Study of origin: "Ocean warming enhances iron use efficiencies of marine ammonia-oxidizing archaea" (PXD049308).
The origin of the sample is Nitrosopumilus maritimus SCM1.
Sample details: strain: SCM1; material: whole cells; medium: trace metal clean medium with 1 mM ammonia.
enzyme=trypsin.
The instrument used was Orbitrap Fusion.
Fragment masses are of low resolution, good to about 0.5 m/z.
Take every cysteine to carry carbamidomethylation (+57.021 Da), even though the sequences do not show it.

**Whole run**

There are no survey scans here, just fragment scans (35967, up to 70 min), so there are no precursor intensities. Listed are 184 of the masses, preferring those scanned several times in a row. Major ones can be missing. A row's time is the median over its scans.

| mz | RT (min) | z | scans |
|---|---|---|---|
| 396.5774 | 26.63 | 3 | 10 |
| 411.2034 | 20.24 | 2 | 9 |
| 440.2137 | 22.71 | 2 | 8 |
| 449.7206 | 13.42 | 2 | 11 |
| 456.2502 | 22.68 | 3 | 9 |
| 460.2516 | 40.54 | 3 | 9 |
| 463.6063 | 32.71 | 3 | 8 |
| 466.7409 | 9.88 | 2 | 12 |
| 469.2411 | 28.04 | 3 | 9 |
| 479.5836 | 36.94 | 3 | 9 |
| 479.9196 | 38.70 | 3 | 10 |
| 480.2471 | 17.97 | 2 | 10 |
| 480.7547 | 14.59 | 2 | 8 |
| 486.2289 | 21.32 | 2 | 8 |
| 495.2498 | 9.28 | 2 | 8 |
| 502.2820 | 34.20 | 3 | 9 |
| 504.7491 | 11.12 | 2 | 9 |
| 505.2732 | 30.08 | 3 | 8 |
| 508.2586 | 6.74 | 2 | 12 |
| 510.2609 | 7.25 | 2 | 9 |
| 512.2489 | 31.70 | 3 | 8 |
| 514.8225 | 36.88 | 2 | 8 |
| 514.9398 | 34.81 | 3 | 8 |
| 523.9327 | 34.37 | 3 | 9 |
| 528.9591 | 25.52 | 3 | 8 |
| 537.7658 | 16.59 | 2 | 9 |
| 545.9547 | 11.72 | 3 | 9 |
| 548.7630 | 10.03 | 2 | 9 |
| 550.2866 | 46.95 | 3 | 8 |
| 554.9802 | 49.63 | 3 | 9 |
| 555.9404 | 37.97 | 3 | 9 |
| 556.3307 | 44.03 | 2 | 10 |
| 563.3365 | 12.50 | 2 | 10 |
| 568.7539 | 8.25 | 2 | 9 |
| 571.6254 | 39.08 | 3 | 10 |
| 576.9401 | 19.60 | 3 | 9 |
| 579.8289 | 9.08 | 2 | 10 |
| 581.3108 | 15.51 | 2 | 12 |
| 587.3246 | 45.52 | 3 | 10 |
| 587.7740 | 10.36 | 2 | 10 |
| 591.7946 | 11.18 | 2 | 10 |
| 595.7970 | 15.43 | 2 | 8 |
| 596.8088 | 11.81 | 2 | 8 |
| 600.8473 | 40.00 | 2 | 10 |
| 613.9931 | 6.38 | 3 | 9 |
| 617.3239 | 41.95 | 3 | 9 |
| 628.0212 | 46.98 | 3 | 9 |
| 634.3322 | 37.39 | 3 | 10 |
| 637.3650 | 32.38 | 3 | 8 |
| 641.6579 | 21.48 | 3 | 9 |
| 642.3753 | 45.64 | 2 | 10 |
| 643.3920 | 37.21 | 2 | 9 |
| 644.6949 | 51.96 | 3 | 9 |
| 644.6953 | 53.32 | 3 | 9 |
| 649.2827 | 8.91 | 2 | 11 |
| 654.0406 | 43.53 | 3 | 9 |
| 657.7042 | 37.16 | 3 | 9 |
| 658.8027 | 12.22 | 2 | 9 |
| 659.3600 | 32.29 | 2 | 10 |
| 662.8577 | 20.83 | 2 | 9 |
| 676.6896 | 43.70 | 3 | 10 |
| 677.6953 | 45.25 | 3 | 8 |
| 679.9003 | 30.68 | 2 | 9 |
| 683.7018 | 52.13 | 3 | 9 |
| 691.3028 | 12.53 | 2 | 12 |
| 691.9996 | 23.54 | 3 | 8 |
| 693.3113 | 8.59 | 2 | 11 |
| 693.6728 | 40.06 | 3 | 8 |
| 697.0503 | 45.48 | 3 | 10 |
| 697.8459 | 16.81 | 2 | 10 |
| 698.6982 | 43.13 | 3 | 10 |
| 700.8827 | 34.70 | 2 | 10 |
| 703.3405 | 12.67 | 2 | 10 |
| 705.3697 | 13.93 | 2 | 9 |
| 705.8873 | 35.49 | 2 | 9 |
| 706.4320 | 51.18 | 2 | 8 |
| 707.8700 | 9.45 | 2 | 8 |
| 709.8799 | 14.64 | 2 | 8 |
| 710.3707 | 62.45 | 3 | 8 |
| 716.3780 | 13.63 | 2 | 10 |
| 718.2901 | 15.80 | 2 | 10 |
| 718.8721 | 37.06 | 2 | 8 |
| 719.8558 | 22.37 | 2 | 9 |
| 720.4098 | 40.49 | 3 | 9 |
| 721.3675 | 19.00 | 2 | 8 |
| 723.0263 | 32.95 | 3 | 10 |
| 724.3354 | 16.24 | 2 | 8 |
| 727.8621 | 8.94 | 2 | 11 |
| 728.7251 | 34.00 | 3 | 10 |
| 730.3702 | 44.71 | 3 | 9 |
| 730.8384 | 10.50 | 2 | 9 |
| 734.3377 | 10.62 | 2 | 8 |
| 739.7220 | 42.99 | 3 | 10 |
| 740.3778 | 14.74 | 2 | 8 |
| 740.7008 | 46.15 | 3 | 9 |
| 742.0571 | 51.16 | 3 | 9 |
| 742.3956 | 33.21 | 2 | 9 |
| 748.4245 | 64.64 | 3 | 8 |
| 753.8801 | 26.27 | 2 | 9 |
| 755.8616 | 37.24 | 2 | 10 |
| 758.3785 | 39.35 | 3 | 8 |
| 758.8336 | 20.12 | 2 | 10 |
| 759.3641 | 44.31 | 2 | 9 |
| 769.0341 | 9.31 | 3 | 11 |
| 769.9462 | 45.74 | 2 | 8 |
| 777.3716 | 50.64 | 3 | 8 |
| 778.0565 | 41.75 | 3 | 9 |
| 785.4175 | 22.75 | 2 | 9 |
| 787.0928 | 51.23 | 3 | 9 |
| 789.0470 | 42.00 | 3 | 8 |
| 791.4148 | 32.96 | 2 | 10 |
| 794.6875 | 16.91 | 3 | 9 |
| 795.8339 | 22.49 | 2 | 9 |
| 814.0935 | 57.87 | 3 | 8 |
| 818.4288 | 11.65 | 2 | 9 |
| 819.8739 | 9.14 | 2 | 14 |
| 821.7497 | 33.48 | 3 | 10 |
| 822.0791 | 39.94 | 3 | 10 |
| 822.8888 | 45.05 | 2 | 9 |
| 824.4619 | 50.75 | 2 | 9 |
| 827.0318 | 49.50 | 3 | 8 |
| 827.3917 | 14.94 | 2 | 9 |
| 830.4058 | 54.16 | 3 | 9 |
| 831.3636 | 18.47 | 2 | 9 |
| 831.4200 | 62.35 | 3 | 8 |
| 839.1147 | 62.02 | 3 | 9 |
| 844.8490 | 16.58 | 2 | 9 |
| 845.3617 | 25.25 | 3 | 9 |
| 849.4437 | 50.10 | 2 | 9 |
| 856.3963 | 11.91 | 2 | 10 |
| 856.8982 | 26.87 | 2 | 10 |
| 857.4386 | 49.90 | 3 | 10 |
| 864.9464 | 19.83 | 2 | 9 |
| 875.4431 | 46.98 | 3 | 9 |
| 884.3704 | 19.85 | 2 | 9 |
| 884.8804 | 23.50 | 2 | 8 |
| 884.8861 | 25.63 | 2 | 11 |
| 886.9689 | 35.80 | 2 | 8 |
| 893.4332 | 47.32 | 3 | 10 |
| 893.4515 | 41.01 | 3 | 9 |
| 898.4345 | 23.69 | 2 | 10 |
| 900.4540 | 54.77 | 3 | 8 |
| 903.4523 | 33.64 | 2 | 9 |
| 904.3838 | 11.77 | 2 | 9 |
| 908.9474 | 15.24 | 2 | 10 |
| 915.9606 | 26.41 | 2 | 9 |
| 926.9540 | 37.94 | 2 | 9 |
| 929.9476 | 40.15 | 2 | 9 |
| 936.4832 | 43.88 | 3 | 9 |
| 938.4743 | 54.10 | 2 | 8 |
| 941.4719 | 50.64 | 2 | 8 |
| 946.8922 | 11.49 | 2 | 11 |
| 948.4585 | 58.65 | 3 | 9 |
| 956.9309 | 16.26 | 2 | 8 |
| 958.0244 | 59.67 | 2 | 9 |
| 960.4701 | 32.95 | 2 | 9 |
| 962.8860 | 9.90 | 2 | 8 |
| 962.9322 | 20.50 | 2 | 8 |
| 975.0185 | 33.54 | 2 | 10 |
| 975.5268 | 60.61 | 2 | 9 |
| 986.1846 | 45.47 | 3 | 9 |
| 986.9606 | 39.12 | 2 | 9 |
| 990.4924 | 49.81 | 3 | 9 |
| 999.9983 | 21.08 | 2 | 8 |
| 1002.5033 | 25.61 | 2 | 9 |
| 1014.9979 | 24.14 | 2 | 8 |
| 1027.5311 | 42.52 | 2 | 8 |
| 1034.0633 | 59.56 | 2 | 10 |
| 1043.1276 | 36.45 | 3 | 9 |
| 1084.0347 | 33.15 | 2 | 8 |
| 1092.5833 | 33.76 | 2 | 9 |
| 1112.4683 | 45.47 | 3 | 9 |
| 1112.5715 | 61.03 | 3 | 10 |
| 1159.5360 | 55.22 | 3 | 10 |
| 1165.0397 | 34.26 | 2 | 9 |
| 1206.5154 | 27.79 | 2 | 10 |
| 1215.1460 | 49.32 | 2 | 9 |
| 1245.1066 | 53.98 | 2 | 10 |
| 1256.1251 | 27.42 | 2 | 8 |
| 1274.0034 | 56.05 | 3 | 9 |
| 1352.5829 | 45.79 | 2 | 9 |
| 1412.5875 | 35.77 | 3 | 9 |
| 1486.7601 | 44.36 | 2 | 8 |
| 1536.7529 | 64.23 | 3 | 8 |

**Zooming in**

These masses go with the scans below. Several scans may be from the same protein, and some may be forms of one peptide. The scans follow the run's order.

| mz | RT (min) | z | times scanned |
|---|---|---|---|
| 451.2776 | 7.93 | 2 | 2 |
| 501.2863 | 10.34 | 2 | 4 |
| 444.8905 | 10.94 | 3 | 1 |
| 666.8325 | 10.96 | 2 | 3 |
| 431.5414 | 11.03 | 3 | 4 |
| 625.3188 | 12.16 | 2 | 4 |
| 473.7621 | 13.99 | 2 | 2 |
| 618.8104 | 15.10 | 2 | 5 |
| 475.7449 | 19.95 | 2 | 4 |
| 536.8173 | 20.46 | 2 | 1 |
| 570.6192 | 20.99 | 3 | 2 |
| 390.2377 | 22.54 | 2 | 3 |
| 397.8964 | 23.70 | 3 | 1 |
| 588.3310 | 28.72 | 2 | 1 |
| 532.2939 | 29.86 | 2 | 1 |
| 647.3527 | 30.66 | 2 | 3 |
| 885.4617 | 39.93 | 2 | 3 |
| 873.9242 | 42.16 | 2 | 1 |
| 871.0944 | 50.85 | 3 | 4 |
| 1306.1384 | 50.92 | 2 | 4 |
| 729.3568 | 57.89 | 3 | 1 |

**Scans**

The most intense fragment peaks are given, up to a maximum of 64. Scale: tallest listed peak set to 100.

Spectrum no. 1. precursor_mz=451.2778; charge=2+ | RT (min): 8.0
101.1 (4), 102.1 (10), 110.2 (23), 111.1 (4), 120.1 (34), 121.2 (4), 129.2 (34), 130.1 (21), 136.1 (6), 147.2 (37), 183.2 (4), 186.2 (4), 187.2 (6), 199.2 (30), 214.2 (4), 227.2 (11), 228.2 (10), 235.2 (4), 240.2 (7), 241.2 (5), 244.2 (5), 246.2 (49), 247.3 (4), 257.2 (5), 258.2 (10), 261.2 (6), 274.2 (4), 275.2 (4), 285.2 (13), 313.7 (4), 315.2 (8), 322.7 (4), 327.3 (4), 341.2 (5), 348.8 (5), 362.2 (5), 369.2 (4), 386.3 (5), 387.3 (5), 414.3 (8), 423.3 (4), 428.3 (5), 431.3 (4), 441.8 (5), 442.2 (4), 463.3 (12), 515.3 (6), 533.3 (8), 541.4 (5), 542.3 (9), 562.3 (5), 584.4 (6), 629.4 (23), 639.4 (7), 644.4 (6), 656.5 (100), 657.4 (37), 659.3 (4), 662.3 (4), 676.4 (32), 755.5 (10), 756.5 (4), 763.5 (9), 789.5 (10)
Sequence: RAVTLDVK (0.99)
Source protein: Large ribosomal subunit protein eL21 (rpl21e, A9A3L8)
Assignments: b6 at 656.5 | y2 at 246.2 | b6 isotope at 657.4 | y1 at 147.2 | a1 at 129.2 | b7 at 755.5 | b6-NH3 at 639.4 | b5 at 541.4 | b4 at 428.3 | b7 isotope at 756.5 | b3 at 327.3

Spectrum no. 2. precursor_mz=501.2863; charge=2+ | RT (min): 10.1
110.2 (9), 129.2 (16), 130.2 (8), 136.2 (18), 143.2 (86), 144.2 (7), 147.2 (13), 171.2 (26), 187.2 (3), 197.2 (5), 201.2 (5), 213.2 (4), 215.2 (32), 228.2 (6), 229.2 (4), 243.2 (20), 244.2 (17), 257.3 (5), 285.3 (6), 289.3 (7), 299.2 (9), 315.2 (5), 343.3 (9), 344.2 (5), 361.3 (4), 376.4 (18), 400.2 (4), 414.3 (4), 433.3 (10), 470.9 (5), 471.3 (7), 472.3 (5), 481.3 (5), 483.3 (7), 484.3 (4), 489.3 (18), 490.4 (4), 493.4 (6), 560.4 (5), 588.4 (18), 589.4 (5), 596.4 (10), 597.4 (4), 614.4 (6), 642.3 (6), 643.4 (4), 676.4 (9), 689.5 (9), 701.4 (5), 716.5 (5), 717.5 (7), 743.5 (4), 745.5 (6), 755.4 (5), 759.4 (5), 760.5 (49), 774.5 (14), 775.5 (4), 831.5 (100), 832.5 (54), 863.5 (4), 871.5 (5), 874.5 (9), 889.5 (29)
Sequence: AVGGEVISAAK (0.99)
Source protein: Large ribosomal subunit protein uL15 (rpl15, A9A598)
Assignments: y9 at 831.5 | a2 at 143.2 | y9 isotope at 832.5 | b2 at 171.2 | y4 at 376.4 | y5 at 489.3 | y6 at 588.4 | y1-H2O at 129.2 | y8 at 774.5 | y1 at 147.2 | y5-H2O at 471.3 | y3 at 289.3 | y7 at 717.5 | b3 at 228.2 | b4 at 285.3 | a4 at 257.3 | y6 isotope at 589.4 | y2-NH3 at 201.2 | y8 isotope at 775.5 | b5 at 414.3 | y5 isotope at 490.4

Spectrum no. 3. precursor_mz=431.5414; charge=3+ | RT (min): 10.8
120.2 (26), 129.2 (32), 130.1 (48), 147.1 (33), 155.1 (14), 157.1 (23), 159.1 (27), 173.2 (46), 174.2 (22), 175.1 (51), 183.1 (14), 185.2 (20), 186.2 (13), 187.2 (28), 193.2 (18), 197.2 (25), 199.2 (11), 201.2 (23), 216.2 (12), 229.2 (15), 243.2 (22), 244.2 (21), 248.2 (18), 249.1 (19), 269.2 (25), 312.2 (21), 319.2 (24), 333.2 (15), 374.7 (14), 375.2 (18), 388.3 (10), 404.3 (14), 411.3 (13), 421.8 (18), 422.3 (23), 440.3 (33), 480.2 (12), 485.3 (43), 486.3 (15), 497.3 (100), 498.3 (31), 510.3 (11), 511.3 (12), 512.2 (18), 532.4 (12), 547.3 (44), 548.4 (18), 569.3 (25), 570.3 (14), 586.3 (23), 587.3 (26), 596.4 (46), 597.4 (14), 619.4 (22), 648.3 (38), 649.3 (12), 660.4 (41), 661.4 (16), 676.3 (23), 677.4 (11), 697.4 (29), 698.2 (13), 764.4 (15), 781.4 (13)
Sequence: HMGWGQVGQHR (0.99)
Source protein: Large ribosomal subunit protein uL15 (rpl15, A9A598)
Assignments: y4 at 497.3 | y1 at 175.1 | y5 at 596.4 | y3 at 440.3 | y4 isotope at 498.3 | b6 at 697.4 | Imm-W at 159.1 | b5 at 569.3 | b2 at 269.2 | y3-H2O at 422.3 | y2 at 312.2 | b4 at 512.2 | y5 isotope at 597.4 | y7 at 781.4 | b6 isotope at 698.2 | y4-NH3 at 480.2

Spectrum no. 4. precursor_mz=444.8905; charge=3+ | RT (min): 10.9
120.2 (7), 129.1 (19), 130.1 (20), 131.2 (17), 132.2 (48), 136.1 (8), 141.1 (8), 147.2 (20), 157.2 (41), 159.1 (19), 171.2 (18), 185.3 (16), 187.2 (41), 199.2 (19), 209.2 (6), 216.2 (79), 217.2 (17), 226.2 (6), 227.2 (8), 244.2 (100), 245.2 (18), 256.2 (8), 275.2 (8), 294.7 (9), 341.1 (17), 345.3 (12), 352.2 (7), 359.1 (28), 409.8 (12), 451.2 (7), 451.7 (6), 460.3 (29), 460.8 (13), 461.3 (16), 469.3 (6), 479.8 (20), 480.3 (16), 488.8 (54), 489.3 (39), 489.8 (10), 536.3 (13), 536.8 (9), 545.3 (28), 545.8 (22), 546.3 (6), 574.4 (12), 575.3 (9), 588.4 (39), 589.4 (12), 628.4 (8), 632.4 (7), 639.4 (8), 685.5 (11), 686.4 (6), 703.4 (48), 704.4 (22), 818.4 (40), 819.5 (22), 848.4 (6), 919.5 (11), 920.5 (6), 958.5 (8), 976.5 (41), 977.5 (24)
Sequence: GWIGTDDSRPTK (0.99)
Source protein: Transcriptional regulator, TrmB (Nmar_0114, A9A153)
Assignments: b2 at 244.2 | a2 at 216.2 | y9^2+ at 488.8 | y6 at 703.4 | y9 at 976.5 | y7 at 818.4 | y5 at 588.4 | y8^2+ at 460.3 | y10^2+ at 545.3 | y9 isotope at 977.5 | y6 isotope at 704.4 | y7 isotope at 819.5 | y1 at 147.2 | y1-NH3 at 130.1 | y9-H2O^2+ at 479.8 | Imm-W at 159.1 | y1-H2O at 129.1 | y10-H2O^2+ at 536.3 | y5 isotope at 589.4 | y7^2+ at 409.8 | y3 at 345.3 | y8 at 919.5 | y6-H2O at 685.5 | y5^2+ at 294.7 | y9-H2O at 958.5 | y8-H2O^2+ at 451.2 | y6^2+ at 352.2 | b2-H2O at 226.2 | y8 isotope at 920.5

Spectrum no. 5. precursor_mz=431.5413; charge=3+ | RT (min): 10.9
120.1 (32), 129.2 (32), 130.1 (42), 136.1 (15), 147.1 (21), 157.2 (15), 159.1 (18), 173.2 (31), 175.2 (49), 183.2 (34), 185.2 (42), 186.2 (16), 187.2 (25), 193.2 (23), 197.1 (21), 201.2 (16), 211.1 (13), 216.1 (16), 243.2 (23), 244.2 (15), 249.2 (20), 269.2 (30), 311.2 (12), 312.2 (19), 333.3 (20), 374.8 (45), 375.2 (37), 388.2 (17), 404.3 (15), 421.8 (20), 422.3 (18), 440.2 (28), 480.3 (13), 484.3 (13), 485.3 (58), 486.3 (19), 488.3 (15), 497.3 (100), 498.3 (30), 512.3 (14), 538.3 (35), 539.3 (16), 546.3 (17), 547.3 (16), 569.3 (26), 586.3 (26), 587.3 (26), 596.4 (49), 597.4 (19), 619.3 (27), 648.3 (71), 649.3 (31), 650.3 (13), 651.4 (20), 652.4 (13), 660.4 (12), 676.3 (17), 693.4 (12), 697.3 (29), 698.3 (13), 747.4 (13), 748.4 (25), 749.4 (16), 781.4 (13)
Same precursor as scan 3 and at about the same time. The peaks in common include scan 3's b5, b6, y1, y2, y3, y4, y5 and y7.
Sequence: HMGWGQVGQHR (0.99)
Source protein: Large ribosomal subunit protein uL15 (rpl15, A9A598)
Assignments: y4 at 497.3 | y1 at 175.2 | y5 at 596.4 | y4 isotope at 498.3 | b2 at 269.2 | b6 at 697.3 | y3 at 440.2 | b5 at 569.3 | y2 at 312.2 | y5 isotope at 597.4 | Imm-W at 159.1 | y3-H2O at 422.3 | b4 at 512.3 | b6 isotope at 698.3 | y8^2+ or a4 at 484.3 | y4-NH3 at 480.3 | y7 at 781.4

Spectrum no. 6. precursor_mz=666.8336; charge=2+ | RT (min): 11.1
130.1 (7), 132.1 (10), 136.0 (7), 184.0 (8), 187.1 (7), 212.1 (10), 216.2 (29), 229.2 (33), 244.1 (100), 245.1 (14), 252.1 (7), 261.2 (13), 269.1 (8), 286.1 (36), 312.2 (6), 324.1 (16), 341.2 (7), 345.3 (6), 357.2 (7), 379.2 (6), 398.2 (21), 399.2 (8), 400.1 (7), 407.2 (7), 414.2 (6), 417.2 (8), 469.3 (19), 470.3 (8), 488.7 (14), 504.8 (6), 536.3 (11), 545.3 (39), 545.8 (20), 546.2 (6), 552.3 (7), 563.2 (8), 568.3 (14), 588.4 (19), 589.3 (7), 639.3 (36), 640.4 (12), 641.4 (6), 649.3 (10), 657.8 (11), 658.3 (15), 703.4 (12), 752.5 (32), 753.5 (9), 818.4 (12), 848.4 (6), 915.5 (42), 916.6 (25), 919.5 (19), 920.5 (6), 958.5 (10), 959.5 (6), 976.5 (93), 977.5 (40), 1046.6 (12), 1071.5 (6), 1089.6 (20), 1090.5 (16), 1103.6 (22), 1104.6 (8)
The same neutral mass as scan 4, in a different charge state and at about the same time. Shared peaks include that scan's y3, y5, y6, y7, y8, y9, y9^2+ and y10^2+.
Sequence: GWIGTDDSRPTK (0.98)
Source protein: Transcriptional regulator, TrmB (Nmar_0114, A9A153)
Assignments: b2 at 244.1 | y9 at 976.5 | y9 isotope at 977.5 | y10^2+ at 545.3 | a2 at 216.2 | y10 at 1089.6 | y5 at 588.4 | y8 at 919.5 | y10 isotope at 1090.5 | y9^2+ at 488.7 | y7 at 818.4 | y6 at 703.4 | y10-H2O^2+ at 536.3 | p-H2O^2+ at 657.8 | y9-H2O at 958.5 | b3 at 357.2 | y5 isotope at 589.3 | y1-NH3 at 130.1 | y10-H2O at 1071.5 | y8 isotope at 920.5 | y3 at 345.3 | b4 at 414.2

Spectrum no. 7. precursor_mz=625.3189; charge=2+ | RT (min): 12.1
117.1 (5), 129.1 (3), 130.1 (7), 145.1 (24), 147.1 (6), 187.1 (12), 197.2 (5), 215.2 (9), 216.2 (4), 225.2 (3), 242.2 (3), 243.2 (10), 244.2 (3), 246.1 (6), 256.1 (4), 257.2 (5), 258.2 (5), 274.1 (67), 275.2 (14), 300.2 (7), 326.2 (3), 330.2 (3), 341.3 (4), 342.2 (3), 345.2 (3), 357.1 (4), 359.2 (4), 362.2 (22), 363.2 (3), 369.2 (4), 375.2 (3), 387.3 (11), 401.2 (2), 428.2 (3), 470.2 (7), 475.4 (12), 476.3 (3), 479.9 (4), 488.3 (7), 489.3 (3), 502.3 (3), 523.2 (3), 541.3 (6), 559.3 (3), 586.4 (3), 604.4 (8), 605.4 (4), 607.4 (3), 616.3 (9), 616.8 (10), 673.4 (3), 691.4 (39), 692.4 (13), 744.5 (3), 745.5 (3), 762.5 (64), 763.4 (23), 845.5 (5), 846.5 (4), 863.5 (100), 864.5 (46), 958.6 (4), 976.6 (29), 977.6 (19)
Sequence: SGELTASELSQK (0.99)
Source protein: Transcriptional regulator, TrmB (Nmar_0114, A9A153)
Assignments: y8 at 863.5 | b3 at 274.1 | y7 at 762.5 | y8 isotope at 864.5 | y6 at 691.4 | y9 at 976.6 | b2 at 145.1 | y7 isotope at 763.4 | y3 at 362.2 | y9 isotope at 977.6 | y6 isotope at 692.4 | y4 at 475.4 | b4 at 387.3 | p-H2O^2+ at 616.3 | y5 at 604.4 | b5-H2O at 470.2 | b5 at 488.3 | y1-NH3 at 130.1 | y1 at 147.1 | a3 at 246.1 | b6-H2O at 541.3 | y2-NH3 at 258.2 | y8-H2O at 845.5 | a2 at 117.1 | a4 at 359.2 | b4-H2O at 369.2 | y9-H2O at 958.6 | b3-H2O at 256.1 | y5 isotope at 605.4 | y4 isotope at 476.3 | y1-H2O at 129.1 | y7-H2O at 744.5 | y3 isotope at 363.2 | b5 isotope at 489.3 | b6 at 559.3 | y5-H2O at 586.4 | y6-H2O at 673.4 | y3-NH3 at 345.2

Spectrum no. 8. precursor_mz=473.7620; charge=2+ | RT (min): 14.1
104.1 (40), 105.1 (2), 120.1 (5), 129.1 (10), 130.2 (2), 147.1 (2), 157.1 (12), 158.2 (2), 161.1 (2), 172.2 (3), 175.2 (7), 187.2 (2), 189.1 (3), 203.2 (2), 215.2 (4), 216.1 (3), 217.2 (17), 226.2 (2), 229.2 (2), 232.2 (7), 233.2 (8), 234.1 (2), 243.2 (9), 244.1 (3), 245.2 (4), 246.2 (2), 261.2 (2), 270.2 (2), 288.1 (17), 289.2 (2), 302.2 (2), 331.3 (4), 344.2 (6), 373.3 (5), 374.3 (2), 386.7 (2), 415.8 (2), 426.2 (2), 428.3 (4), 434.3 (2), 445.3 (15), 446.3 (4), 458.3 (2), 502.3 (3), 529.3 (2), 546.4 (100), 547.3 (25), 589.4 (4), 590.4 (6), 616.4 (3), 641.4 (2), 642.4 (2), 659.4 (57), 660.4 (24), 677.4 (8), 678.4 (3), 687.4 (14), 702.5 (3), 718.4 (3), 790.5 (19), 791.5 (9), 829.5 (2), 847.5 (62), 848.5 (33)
Sequence: VGMITNVGR (0.99)
Source protein: Large ribosomal subunit protein eL21 (rpl21e, A9A3L8)
Assignments: y5 at 546.4 | y8 at 847.5 | y6 at 659.4 | Imm-M at 104.1 | y8 isotope at 848.5 | y5 isotope at 547.3 | y6 isotope at 660.4 | y7 at 790.5 | b3 at 288.1 | y4 at 445.3 | a7 at 687.4 | b2 at 157.1 | a2 at 129.1 | y7 isotope at 791.5 | y2 at 232.2 | y1 at 175.2 | a4 at 373.3 | y3 at 331.3 | y2-NH3 at 215.2 | y4 isotope at 446.3 | y4-NH3 at 428.3 | b6 at 616.4 | b5 at 502.3 | y6-H2O at 641.4 | y8-H2O at 829.5 | b3-H2O at 270.2

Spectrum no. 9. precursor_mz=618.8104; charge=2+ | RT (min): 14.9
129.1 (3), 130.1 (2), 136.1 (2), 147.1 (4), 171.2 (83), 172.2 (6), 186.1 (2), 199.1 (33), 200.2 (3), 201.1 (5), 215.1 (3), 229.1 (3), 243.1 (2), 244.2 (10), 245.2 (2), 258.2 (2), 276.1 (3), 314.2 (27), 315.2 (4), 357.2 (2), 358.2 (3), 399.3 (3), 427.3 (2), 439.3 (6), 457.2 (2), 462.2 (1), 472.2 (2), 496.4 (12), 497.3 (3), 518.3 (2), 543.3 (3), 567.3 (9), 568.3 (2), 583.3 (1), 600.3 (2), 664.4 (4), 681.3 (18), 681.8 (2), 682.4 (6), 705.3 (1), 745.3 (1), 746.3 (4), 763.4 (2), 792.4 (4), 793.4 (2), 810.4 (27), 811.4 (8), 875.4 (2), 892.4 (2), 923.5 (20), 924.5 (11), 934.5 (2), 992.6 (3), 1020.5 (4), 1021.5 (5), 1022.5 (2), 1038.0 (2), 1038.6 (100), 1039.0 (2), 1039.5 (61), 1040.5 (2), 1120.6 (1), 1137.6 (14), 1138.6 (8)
Sequence: VVDLENAGYEK (0.99)
Source protein: Large ribosomal subunit protein uL15 (rpl15, A9A598)
Assignments: y9 at 1038.6 | a2 at 171.2 | b2 at 199.1 | y7 at 810.4 | b3 at 314.2 | y8 at 923.5 | y6 at 681.3 | y10 at 1137.6 | y4 at 496.4 | y8 isotope at 924.5 | y5 at 567.3 | y10 isotope at 1138.6 | y7 isotope at 811.4 | y3 at 439.3 | y9-NH3 at 1021.5 | y6-NH3 at 664.4 | y9-H2O at 1020.5 | y1 at 147.1 | y7-H2O at 792.4 | a4 at 399.3 | y2 at 276.1 | y4 isotope at 497.3 | y1-H2O at 129.1 | y9-NH3 isotope at 1022.5 | y5 isotope at 568.3 | y2-H2O at 258.2 | b4 at 427.3

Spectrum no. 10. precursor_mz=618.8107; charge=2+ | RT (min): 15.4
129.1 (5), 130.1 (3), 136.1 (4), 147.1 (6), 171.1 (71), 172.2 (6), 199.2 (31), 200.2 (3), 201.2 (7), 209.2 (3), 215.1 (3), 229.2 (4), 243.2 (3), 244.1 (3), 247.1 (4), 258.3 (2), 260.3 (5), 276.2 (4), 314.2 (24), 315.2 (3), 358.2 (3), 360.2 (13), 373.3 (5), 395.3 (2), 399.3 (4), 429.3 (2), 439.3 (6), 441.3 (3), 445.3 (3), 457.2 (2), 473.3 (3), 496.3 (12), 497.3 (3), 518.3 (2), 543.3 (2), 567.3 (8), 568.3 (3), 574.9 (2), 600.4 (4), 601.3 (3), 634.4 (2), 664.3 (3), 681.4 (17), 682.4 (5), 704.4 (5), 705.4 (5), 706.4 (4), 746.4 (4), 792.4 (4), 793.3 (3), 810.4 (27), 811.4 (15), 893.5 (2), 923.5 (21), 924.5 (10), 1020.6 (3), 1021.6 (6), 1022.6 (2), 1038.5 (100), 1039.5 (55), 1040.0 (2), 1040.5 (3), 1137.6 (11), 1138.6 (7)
Same precursor as scan 9 and at about the same time. Recurring here: that scan's y3, y4, y5, y6, y7, y8, y9 and y10.
Sequence: VVDLENAGYEK (0.99)
Source protein: Large ribosomal subunit protein uL15 (rpl15, A9A598)
Assignments: y9 at 1038.5 | a2 at 171.1 | y9 isotope at 1039.5 | b2 at 199.2 | y7 at 810.4 | b3 at 314.2 | y8 at 923.5 | y6 at 681.4 | y7 isotope at 811.4 | y4 at 496.3 | y10 at 1137.6 | y8 isotope at 924.5 | y5 at 567.3 | y10 isotope at 1138.6 | y9-NH3 at 1021.6 | y1 at 147.1 | y3 at 439.3 | y1-H2O at 129.1 | y6 isotope at 682.4 | y2 at 276.2 | y7-H2O at 792.4 | a4 at 399.3 | Imm-Y at 136.1 | y9-H2O at 1020.6 | y6-NH3 at 664.3 | y4 isotope at 497.3 | y5 isotope at 568.3 | y2-H2O at 258.3 | y9-NH3 isotope at 1022.6

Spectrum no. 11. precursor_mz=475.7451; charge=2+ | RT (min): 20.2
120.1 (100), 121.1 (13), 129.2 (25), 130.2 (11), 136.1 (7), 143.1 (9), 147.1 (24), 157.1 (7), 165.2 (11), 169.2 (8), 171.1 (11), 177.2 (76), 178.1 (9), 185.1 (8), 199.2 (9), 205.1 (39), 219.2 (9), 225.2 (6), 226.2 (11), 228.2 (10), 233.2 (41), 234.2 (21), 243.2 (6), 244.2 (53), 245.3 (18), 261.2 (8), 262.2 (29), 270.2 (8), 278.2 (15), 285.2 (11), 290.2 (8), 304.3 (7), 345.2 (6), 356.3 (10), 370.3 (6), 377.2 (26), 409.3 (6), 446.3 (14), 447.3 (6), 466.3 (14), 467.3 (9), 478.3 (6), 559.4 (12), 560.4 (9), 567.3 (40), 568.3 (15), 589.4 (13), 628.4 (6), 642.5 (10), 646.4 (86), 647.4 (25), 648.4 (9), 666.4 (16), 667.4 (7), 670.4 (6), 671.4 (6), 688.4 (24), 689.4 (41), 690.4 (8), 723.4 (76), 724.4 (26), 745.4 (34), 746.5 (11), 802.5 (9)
Sequence: GGLGVTGMMK (0.99)
Source protein: Large ribosomal subunit protein uL15 (rpl15, A9A598)
Assignments: y7 at 723.4 | y5 at 567.3 | y7 isotope at 724.4 | y1-H2O at 129.2 | y1 at 147.1 | y6 at 666.4 | y5 isotope at 568.3 | y2 at 278.2 | y4 at 466.3 | b4 at 285.2 | a5 at 356.3 | b3 at 228.2 | y2-NH3 at 261.2 | y6 isotope at 667.4 | y3 at 409.3

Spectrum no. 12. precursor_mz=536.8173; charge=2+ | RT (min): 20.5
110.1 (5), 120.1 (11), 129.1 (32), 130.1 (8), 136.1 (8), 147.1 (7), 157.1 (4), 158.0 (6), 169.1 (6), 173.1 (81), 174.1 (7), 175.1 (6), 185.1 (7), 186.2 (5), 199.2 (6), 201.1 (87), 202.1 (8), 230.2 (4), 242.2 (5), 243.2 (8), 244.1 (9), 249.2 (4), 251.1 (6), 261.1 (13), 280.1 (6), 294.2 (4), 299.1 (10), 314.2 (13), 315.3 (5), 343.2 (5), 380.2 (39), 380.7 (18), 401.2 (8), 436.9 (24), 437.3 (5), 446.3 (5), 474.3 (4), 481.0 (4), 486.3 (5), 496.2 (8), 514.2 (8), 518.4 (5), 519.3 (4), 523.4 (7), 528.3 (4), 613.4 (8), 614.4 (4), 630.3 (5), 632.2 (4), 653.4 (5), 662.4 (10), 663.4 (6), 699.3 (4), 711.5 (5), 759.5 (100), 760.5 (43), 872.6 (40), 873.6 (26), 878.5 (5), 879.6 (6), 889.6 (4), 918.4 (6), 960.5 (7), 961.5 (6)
Sequence: TVLPSESLVK (0.99)
Source protein: Peptidase M20 (Nmar_0692, A9A499)
Assignments: y7 at 759.5 | b2 at 201.1 | a2 at 173.1 | y7 isotope at 760.5 | y8 at 872.6 | y7^2+ at 380.2 | y1-H2O at 129.1 | y8 isotope at 873.6 | y8^2+ at 436.9 | b3 at 314.2 | y6 at 662.4 | y1 at 147.1 | y4 at 446.3 | y9^2+ at 486.3

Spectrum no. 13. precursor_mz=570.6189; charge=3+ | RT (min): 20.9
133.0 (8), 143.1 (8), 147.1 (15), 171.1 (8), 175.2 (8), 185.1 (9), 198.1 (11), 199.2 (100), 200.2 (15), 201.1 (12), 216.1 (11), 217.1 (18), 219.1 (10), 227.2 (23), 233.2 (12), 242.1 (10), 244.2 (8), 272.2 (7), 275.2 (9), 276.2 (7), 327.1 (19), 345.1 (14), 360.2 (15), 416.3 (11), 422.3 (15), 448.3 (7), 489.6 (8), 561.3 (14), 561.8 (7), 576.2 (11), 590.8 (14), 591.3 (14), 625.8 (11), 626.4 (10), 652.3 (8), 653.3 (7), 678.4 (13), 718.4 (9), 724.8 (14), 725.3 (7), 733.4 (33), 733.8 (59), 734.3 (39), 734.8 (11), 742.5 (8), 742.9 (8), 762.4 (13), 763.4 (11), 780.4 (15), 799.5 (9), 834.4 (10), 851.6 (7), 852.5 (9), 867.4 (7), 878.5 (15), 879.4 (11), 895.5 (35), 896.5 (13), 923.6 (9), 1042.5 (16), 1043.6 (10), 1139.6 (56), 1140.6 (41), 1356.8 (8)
Sequence: LIQSEPFDENDFKK (0.99)
Source protein: Peptidase M20 (Nmar_0692, A9A499)
Assignments: a2 at 199.2 | y9 at 1139.6 | y9 isotope at 1140.6 | y7 at 895.5 | y12-H2O^2+ at 733.4 | b2 at 227.2 | y8 at 1042.5 | y6 at 780.4 | y1 at 147.1 | y3 at 422.3 | y9-H2O^2+ at 561.3 | y11^2+ at 678.4 | y7 isotope at 896.5 | y6-H2O at 762.4 | y10-H2O^2+ at 625.8 | y8 isotope at 1043.6 | y2 at 275.2 | b12^2+ at 718.4 | y12^2+ at 742.5 | y7^2+ at 448.3

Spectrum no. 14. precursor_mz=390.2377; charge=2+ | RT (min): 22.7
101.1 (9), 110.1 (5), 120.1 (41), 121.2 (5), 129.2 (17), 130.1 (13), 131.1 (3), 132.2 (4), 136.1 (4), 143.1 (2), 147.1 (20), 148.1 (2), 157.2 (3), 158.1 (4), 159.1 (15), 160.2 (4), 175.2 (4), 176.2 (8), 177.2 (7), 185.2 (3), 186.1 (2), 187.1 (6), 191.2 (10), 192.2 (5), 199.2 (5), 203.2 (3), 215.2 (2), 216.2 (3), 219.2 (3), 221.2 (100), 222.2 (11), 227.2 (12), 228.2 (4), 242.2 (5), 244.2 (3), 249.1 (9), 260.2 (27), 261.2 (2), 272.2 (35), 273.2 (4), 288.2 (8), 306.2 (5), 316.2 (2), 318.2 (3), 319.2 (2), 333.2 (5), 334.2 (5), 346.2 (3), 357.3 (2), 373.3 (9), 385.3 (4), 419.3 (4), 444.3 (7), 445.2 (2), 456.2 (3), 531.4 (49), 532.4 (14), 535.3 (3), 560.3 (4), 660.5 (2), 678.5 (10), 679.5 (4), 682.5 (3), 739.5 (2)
Sequence: TFSALLK (0.99)
Source protein: Transcriptional regulator, TrmB (Nmar_0114, A9A153)
Assignments: a2 at 221.2 | y5 at 531.4 | Imm-F at 120.1 | y2 at 260.2 | y1 at 147.1 | y1-H2O at 129.2 | y5 isotope at 532.4 | y6 at 678.5 | y3 at 373.3 | b2 at 249.1 | y4 at 444.3 | y2-H2O at 242.2 | y6 isotope at 679.5 | b3-H2O at 318.2 | y4 isotope at 445.2 | y6-H2O at 660.5

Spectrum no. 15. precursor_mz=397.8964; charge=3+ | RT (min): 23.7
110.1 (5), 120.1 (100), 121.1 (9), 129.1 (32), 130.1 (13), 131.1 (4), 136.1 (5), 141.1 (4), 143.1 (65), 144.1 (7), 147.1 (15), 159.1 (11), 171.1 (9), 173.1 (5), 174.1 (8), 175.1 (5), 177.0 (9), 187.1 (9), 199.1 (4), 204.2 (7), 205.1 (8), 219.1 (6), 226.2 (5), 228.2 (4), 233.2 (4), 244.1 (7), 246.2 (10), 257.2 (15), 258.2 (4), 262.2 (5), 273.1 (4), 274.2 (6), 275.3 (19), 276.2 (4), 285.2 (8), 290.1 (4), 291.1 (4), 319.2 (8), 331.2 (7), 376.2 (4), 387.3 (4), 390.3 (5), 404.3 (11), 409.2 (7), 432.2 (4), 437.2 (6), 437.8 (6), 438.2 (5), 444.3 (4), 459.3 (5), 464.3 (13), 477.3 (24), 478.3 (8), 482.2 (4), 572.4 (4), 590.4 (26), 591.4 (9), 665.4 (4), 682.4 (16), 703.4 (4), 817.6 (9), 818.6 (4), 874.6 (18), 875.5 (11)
Sequence: GLFGGGIISDKK (0.99)
Source protein: Transcriptional regulator, TrmB (Nmar_0114, A9A153)
Assignments: Imm-F at 120.1 | a2 at 143.1 | y1-H2O at 129.1 | y5 at 590.4 | y4 at 477.3 | y2 at 275.3 | y9 at 874.6 | y2-H2O at 257.2 | y1 at 147.1 | a5 at 404.3 | y9 isotope at 875.5 | b2 at 171.1 | y5 isotope at 591.4 | y8 at 817.6 | y4 isotope at 478.3 | y8^2+ at 409.2 | y9^2+ at 437.8 | y3 at 390.3 | y5-H2O at 572.4 | y8 isotope at 818.6 | b5 at 432.2 | y6 at 703.4

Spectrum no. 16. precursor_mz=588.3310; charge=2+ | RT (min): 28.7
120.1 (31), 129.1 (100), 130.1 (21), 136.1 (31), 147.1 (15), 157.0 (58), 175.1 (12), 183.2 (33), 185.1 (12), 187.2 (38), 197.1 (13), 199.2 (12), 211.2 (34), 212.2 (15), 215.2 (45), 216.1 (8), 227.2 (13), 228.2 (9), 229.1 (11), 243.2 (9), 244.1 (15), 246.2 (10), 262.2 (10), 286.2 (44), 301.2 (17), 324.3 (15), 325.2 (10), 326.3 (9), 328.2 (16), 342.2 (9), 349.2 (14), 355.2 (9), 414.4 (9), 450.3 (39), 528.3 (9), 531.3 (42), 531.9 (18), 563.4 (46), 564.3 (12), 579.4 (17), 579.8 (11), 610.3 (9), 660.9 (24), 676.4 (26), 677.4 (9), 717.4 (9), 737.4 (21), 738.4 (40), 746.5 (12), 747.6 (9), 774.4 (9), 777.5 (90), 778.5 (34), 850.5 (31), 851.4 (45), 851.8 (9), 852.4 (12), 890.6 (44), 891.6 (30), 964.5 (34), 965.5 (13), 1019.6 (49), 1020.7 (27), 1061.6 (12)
Sequence: GVEITILTSDK (0.99)
Source protein: Transcriptional regulator, TrmB (Nmar_0114, A9A153)
Assignments: a2 at 129.1 | y7 at 777.5 | b2 at 157.0 | y9 at 1019.6 | y5 at 563.4 | y8 at 890.6 | b3 at 286.2 | y4 at 450.3 | y7 isotope at 778.5 | y8 isotope at 891.6 | y9 isotope at 1020.7 | y6 at 676.4 | p-H2O^2+ at 579.4 | y1 at 147.1 | y2-H2O at 244.1 | y3 at 349.2 | y5 isotope at 564.3 | y2 at 262.2 | y6 isotope at 677.4

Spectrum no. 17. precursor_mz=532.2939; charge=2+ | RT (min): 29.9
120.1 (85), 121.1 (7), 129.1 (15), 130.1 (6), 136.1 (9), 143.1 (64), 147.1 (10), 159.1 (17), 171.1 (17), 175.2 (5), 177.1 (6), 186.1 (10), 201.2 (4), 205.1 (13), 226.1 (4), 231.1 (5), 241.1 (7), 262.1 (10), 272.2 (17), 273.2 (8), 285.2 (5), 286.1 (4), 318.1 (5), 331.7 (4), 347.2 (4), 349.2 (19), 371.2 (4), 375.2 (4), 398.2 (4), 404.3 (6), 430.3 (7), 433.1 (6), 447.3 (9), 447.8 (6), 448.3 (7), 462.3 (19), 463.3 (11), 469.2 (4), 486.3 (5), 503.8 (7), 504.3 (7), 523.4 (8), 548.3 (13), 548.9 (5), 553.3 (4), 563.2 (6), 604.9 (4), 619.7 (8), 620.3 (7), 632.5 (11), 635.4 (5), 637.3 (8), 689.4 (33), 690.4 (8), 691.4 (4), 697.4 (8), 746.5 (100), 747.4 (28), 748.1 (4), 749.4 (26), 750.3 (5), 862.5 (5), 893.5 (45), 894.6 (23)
Against scan 15, this peptide measures about 128.09 Da lighter. The peaks in common include scan 15's b2 and y1. Shifted by that mass: that scan's y3 to 262.1 (y2 here), y4 to 349.2 (y3 here), y5 to 462.3 (y4 here), y8 to 689.4 (y7 here), y9 to 746.5 (y8 here).
Sequence: GLFGGGIISDK (0.99)
Source protein: Transcriptional regulator, TrmB (Nmar_0114, A9A153)
Assignments: y8 at 746.5 | Imm-F at 120.1 | a2 at 143.1 | y9 at 893.5 | y7 at 689.4 | y8 isotope at 747.4 | y9 isotope at 894.6 | y3 at 349.2 | y4 at 462.3 | b2 at 171.1 | y1-H2O at 129.1 | y6 at 632.5 | y1 at 147.1 | y2 at 262.1 | y9^2+ at 447.3 | y7 isotope at 690.4 | b8-H2O at 697.4 | p-H2O^2+ at 523.4 | y10^2+ at 503.8 | a5 at 404.3 | b3 at 318.1 | b4 at 375.2 | a4 at 347.2

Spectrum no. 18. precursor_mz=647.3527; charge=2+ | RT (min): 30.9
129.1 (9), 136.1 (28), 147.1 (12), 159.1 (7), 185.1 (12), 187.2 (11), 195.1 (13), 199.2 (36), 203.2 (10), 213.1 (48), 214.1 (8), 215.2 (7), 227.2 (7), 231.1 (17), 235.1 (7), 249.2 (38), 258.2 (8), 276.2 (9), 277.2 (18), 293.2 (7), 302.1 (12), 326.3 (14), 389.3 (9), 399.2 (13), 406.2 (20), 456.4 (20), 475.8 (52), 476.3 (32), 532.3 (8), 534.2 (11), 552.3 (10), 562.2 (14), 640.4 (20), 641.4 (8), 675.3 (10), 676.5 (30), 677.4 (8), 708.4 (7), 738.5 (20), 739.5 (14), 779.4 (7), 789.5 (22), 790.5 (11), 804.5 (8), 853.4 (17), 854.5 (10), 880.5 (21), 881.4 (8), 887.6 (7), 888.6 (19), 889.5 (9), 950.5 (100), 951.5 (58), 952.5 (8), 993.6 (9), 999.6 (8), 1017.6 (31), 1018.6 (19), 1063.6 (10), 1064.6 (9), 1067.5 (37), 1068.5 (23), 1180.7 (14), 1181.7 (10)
Sequence: IYEVLGTLEEK (0.98)
Source protein: Transcriptional regulator, TrmB (Nmar_0114, A9A153)
Assignments: a2 at 249.2 | y9 at 1017.6 | y6 at 676.5 | Imm-Y at 136.1 | y7 at 789.5 | b3 at 406.2 | y8 at 888.6 | b2 at 277.2 | y10 at 1180.7 | y1 at 147.1 | y7 isotope at 790.5 | y10 isotope at 1181.7 | b6 at 675.3 | y2 at 276.2 | y1-H2O at 129.1 | y2-H2O at 258.2 | y6 isotope at 677.4 | y9-H2O at 999.6

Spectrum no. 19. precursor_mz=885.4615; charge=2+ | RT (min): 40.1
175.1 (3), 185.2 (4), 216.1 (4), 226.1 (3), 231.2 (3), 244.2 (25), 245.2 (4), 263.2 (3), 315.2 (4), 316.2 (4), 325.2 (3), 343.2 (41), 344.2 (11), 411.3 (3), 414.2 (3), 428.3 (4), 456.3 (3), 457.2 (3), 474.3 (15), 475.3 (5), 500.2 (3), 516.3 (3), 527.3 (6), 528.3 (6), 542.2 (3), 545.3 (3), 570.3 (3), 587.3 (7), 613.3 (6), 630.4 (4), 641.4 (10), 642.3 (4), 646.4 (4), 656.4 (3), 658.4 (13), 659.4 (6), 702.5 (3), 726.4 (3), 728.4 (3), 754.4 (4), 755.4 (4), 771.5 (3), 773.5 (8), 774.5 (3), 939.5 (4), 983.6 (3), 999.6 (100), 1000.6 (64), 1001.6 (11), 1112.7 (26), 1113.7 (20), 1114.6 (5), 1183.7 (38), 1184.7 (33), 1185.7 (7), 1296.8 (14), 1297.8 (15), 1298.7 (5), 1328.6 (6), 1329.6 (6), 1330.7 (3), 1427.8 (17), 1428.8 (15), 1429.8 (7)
Sequence: NEVMIALPEAGEELVR (0.99)
Source protein: Transcriptional regulator, TrmB (Nmar_0114, A9A153)
Assignments: y9 at 999.6 | y9 isotope at 1000.6 | b3 at 343.2 | y11 at 1183.7 | y11 isotope at 1184.7 | y10 at 1112.7 | b2 at 244.2 | y10 isotope at 1113.7 | y13 at 1427.8 | y13 isotope at 1428.8 | b4 at 474.3 | y12 at 1296.8 | b6 at 658.4 | b6-NH3 at 641.4 | y7 at 773.5 | b5 at 587.3 | b6 isotope at 659.4 | b4 isotope at 475.3 | b6-NH3 isotope at 642.3 | y7-H2O at 755.4 | b7-NH3 at 754.4 | a3 at 315.2 | a2 at 216.1 | a6 at 630.4 | b4-H2O at 456.3 | b2-H2O at 226.1 | y6 at 702.5 | b7 at 771.5 | b5-NH3 at 570.3 | b3-H2O at 325.2 | y4 at 516.3 | y1 at 175.1 | y7 isotope at 774.5

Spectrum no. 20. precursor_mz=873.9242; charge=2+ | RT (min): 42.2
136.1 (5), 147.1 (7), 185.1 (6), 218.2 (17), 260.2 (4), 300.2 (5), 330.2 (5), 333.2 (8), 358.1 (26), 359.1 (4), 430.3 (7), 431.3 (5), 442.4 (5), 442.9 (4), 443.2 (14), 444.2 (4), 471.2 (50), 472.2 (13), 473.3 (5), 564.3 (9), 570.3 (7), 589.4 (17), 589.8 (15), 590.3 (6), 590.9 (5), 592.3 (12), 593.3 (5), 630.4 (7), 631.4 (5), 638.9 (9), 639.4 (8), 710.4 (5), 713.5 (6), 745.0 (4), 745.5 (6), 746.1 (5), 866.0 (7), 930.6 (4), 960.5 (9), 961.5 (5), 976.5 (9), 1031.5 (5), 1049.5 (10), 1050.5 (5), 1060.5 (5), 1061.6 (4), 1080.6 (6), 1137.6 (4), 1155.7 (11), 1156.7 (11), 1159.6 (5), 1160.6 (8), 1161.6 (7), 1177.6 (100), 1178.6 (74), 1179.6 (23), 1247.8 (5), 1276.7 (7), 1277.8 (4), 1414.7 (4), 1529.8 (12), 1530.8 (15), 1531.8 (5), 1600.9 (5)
Sequence: QPSVSAKNEGIEECAK (0.90)
Source protein: Peptidase M20 (Nmar_0692, A9A499)
Assignments: y10 at 1177.6 | y10 isotope at 1178.6 | b9^2+ or a5 at 471.2 | y10^2+ at 589.4 | y2 at 218.2 | b14 at 1529.8 | y9 at 1049.5 | y10-NH3 at 1160.6 | y1 at 147.1 | b6 at 570.3 | y10-NH3 isotope at 1161.6 | y10-H2O at 1159.6 | y9 isotope at 1050.5 | y9-H2O at 1031.5

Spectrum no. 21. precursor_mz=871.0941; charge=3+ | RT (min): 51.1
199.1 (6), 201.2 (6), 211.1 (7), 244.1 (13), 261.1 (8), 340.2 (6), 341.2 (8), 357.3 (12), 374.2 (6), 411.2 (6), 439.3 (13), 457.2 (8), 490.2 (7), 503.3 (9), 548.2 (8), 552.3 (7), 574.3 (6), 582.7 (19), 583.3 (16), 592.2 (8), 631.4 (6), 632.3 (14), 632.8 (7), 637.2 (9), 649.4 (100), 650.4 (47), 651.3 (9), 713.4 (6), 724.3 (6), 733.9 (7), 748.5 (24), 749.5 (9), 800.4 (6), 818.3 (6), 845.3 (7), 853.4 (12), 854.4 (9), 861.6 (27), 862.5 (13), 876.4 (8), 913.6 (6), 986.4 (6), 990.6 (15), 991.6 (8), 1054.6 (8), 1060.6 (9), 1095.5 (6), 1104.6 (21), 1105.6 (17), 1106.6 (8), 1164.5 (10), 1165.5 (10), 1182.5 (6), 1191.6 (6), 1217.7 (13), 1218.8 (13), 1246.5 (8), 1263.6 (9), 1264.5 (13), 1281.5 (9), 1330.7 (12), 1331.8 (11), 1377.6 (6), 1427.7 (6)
Sequence: MENDFSENQSVILNELVPLYEK (0.99)
Source protein: Transcriptional regulator, TrmB (Nmar_0114, A9A153)
Assignments: y5 at 649.4 | y5 isotope at 650.4 | y7 at 861.6 | y6 at 748.5 | y9 at 1104.6 | y9 isotope at 1105.6 | y8 at 990.6 | y5-NH3 or b11-H2O^2+ at 632.3 | y3 at 439.3 | b11-NH3 at 1264.5 | y7 isotope at 862.5 | y10 at 1217.7 | y11 at 1330.7 | b7 at 853.4 | b3-H2O at 357.3 | y11 isotope at 1331.8 | b10-NH3 at 1165.5 | b10-H2O at 1164.5 | b5 at 637.2 | b11-H2O at 1263.6 | b11 at 1281.5 | y6 isotope at 749.5 | b2 at 261.1 | b15^2+ at 876.4 | b9^2+ at 548.2 | y8 isotope at 991.6 | y4 at 552.3 | b4 at 490.2 | y5-H2O at 631.4 | b9 at 1095.5 | b10 at 1182.5 | b12-NH3 at 1377.6 | b6 at 724.3

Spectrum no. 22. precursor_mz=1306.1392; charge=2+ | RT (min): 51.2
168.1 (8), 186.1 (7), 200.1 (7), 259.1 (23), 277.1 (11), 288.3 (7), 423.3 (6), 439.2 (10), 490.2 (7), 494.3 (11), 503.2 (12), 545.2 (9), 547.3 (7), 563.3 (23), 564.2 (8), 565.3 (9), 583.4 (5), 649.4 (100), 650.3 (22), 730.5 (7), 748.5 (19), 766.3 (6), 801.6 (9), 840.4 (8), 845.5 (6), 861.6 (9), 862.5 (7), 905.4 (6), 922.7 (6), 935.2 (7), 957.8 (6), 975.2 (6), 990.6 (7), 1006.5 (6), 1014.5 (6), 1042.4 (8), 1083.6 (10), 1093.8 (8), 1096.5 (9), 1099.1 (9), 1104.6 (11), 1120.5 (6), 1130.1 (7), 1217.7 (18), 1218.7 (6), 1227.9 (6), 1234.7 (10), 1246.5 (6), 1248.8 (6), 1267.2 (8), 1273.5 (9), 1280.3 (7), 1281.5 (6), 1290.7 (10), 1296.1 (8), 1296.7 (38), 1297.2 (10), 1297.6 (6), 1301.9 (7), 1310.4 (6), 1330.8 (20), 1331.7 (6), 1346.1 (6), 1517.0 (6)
Same neutral mass as scan 21, in a different charge state and at about the same time. Recurring here: that scan's y3, y5, y6, y7, y8, y9, y10 and y11.
Sequence: MENDFSENQSVILNELVPLYEK (0.90)
Source protein: Transcriptional regulator, TrmB (Nmar_0114, A9A153)
Assignments: y5 at 649.4 | p-H2O^2+ at 1296.7 | y2-NH3 at 259.1 | y5 isotope at 650.3 | y11 at 1330.8 | y6 at 748.5 | y10 at 1217.7 | y9 at 1104.6 | y3 at 439.2 | y7 at 861.6 | y8 at 990.6 | y6-H2O at 730.5 | b4 at 490.2 | y11 isotope at 1331.7 | y13 at 1517.0 | y10 isotope at 1218.7

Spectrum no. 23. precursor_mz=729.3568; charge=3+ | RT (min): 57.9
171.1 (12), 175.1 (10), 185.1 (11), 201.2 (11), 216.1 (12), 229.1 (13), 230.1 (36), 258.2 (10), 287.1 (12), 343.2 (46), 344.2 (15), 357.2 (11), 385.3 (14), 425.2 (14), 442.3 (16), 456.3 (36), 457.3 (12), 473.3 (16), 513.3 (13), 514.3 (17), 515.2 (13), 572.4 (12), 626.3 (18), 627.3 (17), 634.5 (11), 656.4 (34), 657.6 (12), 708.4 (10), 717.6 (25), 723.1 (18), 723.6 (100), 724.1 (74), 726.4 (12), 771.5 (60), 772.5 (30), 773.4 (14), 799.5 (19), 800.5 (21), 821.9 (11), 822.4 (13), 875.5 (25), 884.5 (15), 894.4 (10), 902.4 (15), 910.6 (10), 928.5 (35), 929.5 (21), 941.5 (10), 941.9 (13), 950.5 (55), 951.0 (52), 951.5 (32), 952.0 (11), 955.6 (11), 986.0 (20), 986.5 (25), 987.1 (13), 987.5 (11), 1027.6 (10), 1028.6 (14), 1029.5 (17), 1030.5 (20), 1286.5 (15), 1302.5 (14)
Sequence: ALVGGATCNIAGFVSGYTGDGAK (0.60)
Source protein: Peptidase M20 (Nmar_0692, A9A499), if the peptide is right
Assignments: p-H2O^3+ at 723.6 | b11 at 1028.6 | y2-NH3 at 201.2 | b2 at 185.1 | y3-NH3 at 258.2

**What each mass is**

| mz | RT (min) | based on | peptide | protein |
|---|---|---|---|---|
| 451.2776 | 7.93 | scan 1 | RAVTLDVK | rpl21e |
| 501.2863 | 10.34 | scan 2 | AVGGEVISAAK | rpl15 |
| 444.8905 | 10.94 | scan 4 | GWIGTDDSRPTK | Transcriptional regulator, TrmB (A9A153) |
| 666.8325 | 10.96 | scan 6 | GWIGTDDSRPTK | Transcriptional regulator, TrmB (A9A153) |
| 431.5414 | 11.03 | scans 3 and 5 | HMGWGQVGQHR | rpl15 |
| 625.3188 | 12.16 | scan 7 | SGELTASELSQK | Transcriptional regulator, TrmB (A9A153) |
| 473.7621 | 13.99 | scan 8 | VGMITNVGR | rpl21e |
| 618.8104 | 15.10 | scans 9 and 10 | VVDLENAGYEK | rpl15 |
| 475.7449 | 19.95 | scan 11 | GGLGVTGMMK | rpl15 |
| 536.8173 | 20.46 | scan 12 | TVLPSESLVK | Peptidase M20 (A9A499) |
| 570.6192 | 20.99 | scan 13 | LIQSEPFDENDFKK | Peptidase M20 (A9A499) |
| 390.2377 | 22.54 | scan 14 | TFSALLK | Transcriptional regulator, TrmB (A9A153) |
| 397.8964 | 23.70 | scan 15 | GLFGGGIISDKK | Transcriptional regulator, TrmB (A9A153) |
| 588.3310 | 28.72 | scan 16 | GVEITILTSDK | Transcriptional regulator, TrmB (A9A153) |
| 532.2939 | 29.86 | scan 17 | GLFGGGIISDK | Transcriptional regulator, TrmB (A9A153) |
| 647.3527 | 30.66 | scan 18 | IYEVLGTLEEK | Transcriptional regulator, TrmB (A9A153) |
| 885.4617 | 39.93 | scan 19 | NEVMIALPEAGEELVR | Transcriptional regulator, TrmB (A9A153) |
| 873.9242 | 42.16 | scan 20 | QPSVSAKNEGIEECAK | Peptidase M20 (A9A499) |
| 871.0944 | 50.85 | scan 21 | MENDFSENQSVILNELVPLYEK | Transcriptional regulator, TrmB (A9A153) |
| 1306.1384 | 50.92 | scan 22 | MENDFSENQSVILNELVPLYEK | Transcriptional regulator, TrmB (A9A153) |
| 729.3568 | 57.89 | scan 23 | ALVGGATCNIAGFVSGYTGDGAK (uncertain) | Peptidase M20 (A9A499), if the peptide is right |

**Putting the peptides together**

- Scans 1 and 8: 2 peptides of Large ribosomal subunit protein eL21 (rpl21e, A9A3L8). These scans cover residues 63-79 of its 99 residues.
- Scans 2, 3, 5, 9, 10 and 11: 4 peptides of Large ribosomal subunit protein uL15 (rpl15, A9A598). These scans cover residues 16-26, 32-41, 93-103 and 131-141 of its 154 residues.
- Scans 4, 6, 7, 14, 15, 16, 17, 18, 19, 21 and 22: 9 peptides of Transcriptional regulator, TrmB (Nmar_0114, A9A153). These scans cover residues 23-41, 49-71, 88-109, 140-155, 168-178 and 198-209 of its 255 residues.
- Scans 12, 13 and 20: 3 peptides of Peptidase M20 (Nmar_0692, A9A499). These scans cover residues 24-39, 258-271 and 313-322 of its 450 residues. Scan 23 may belong here too.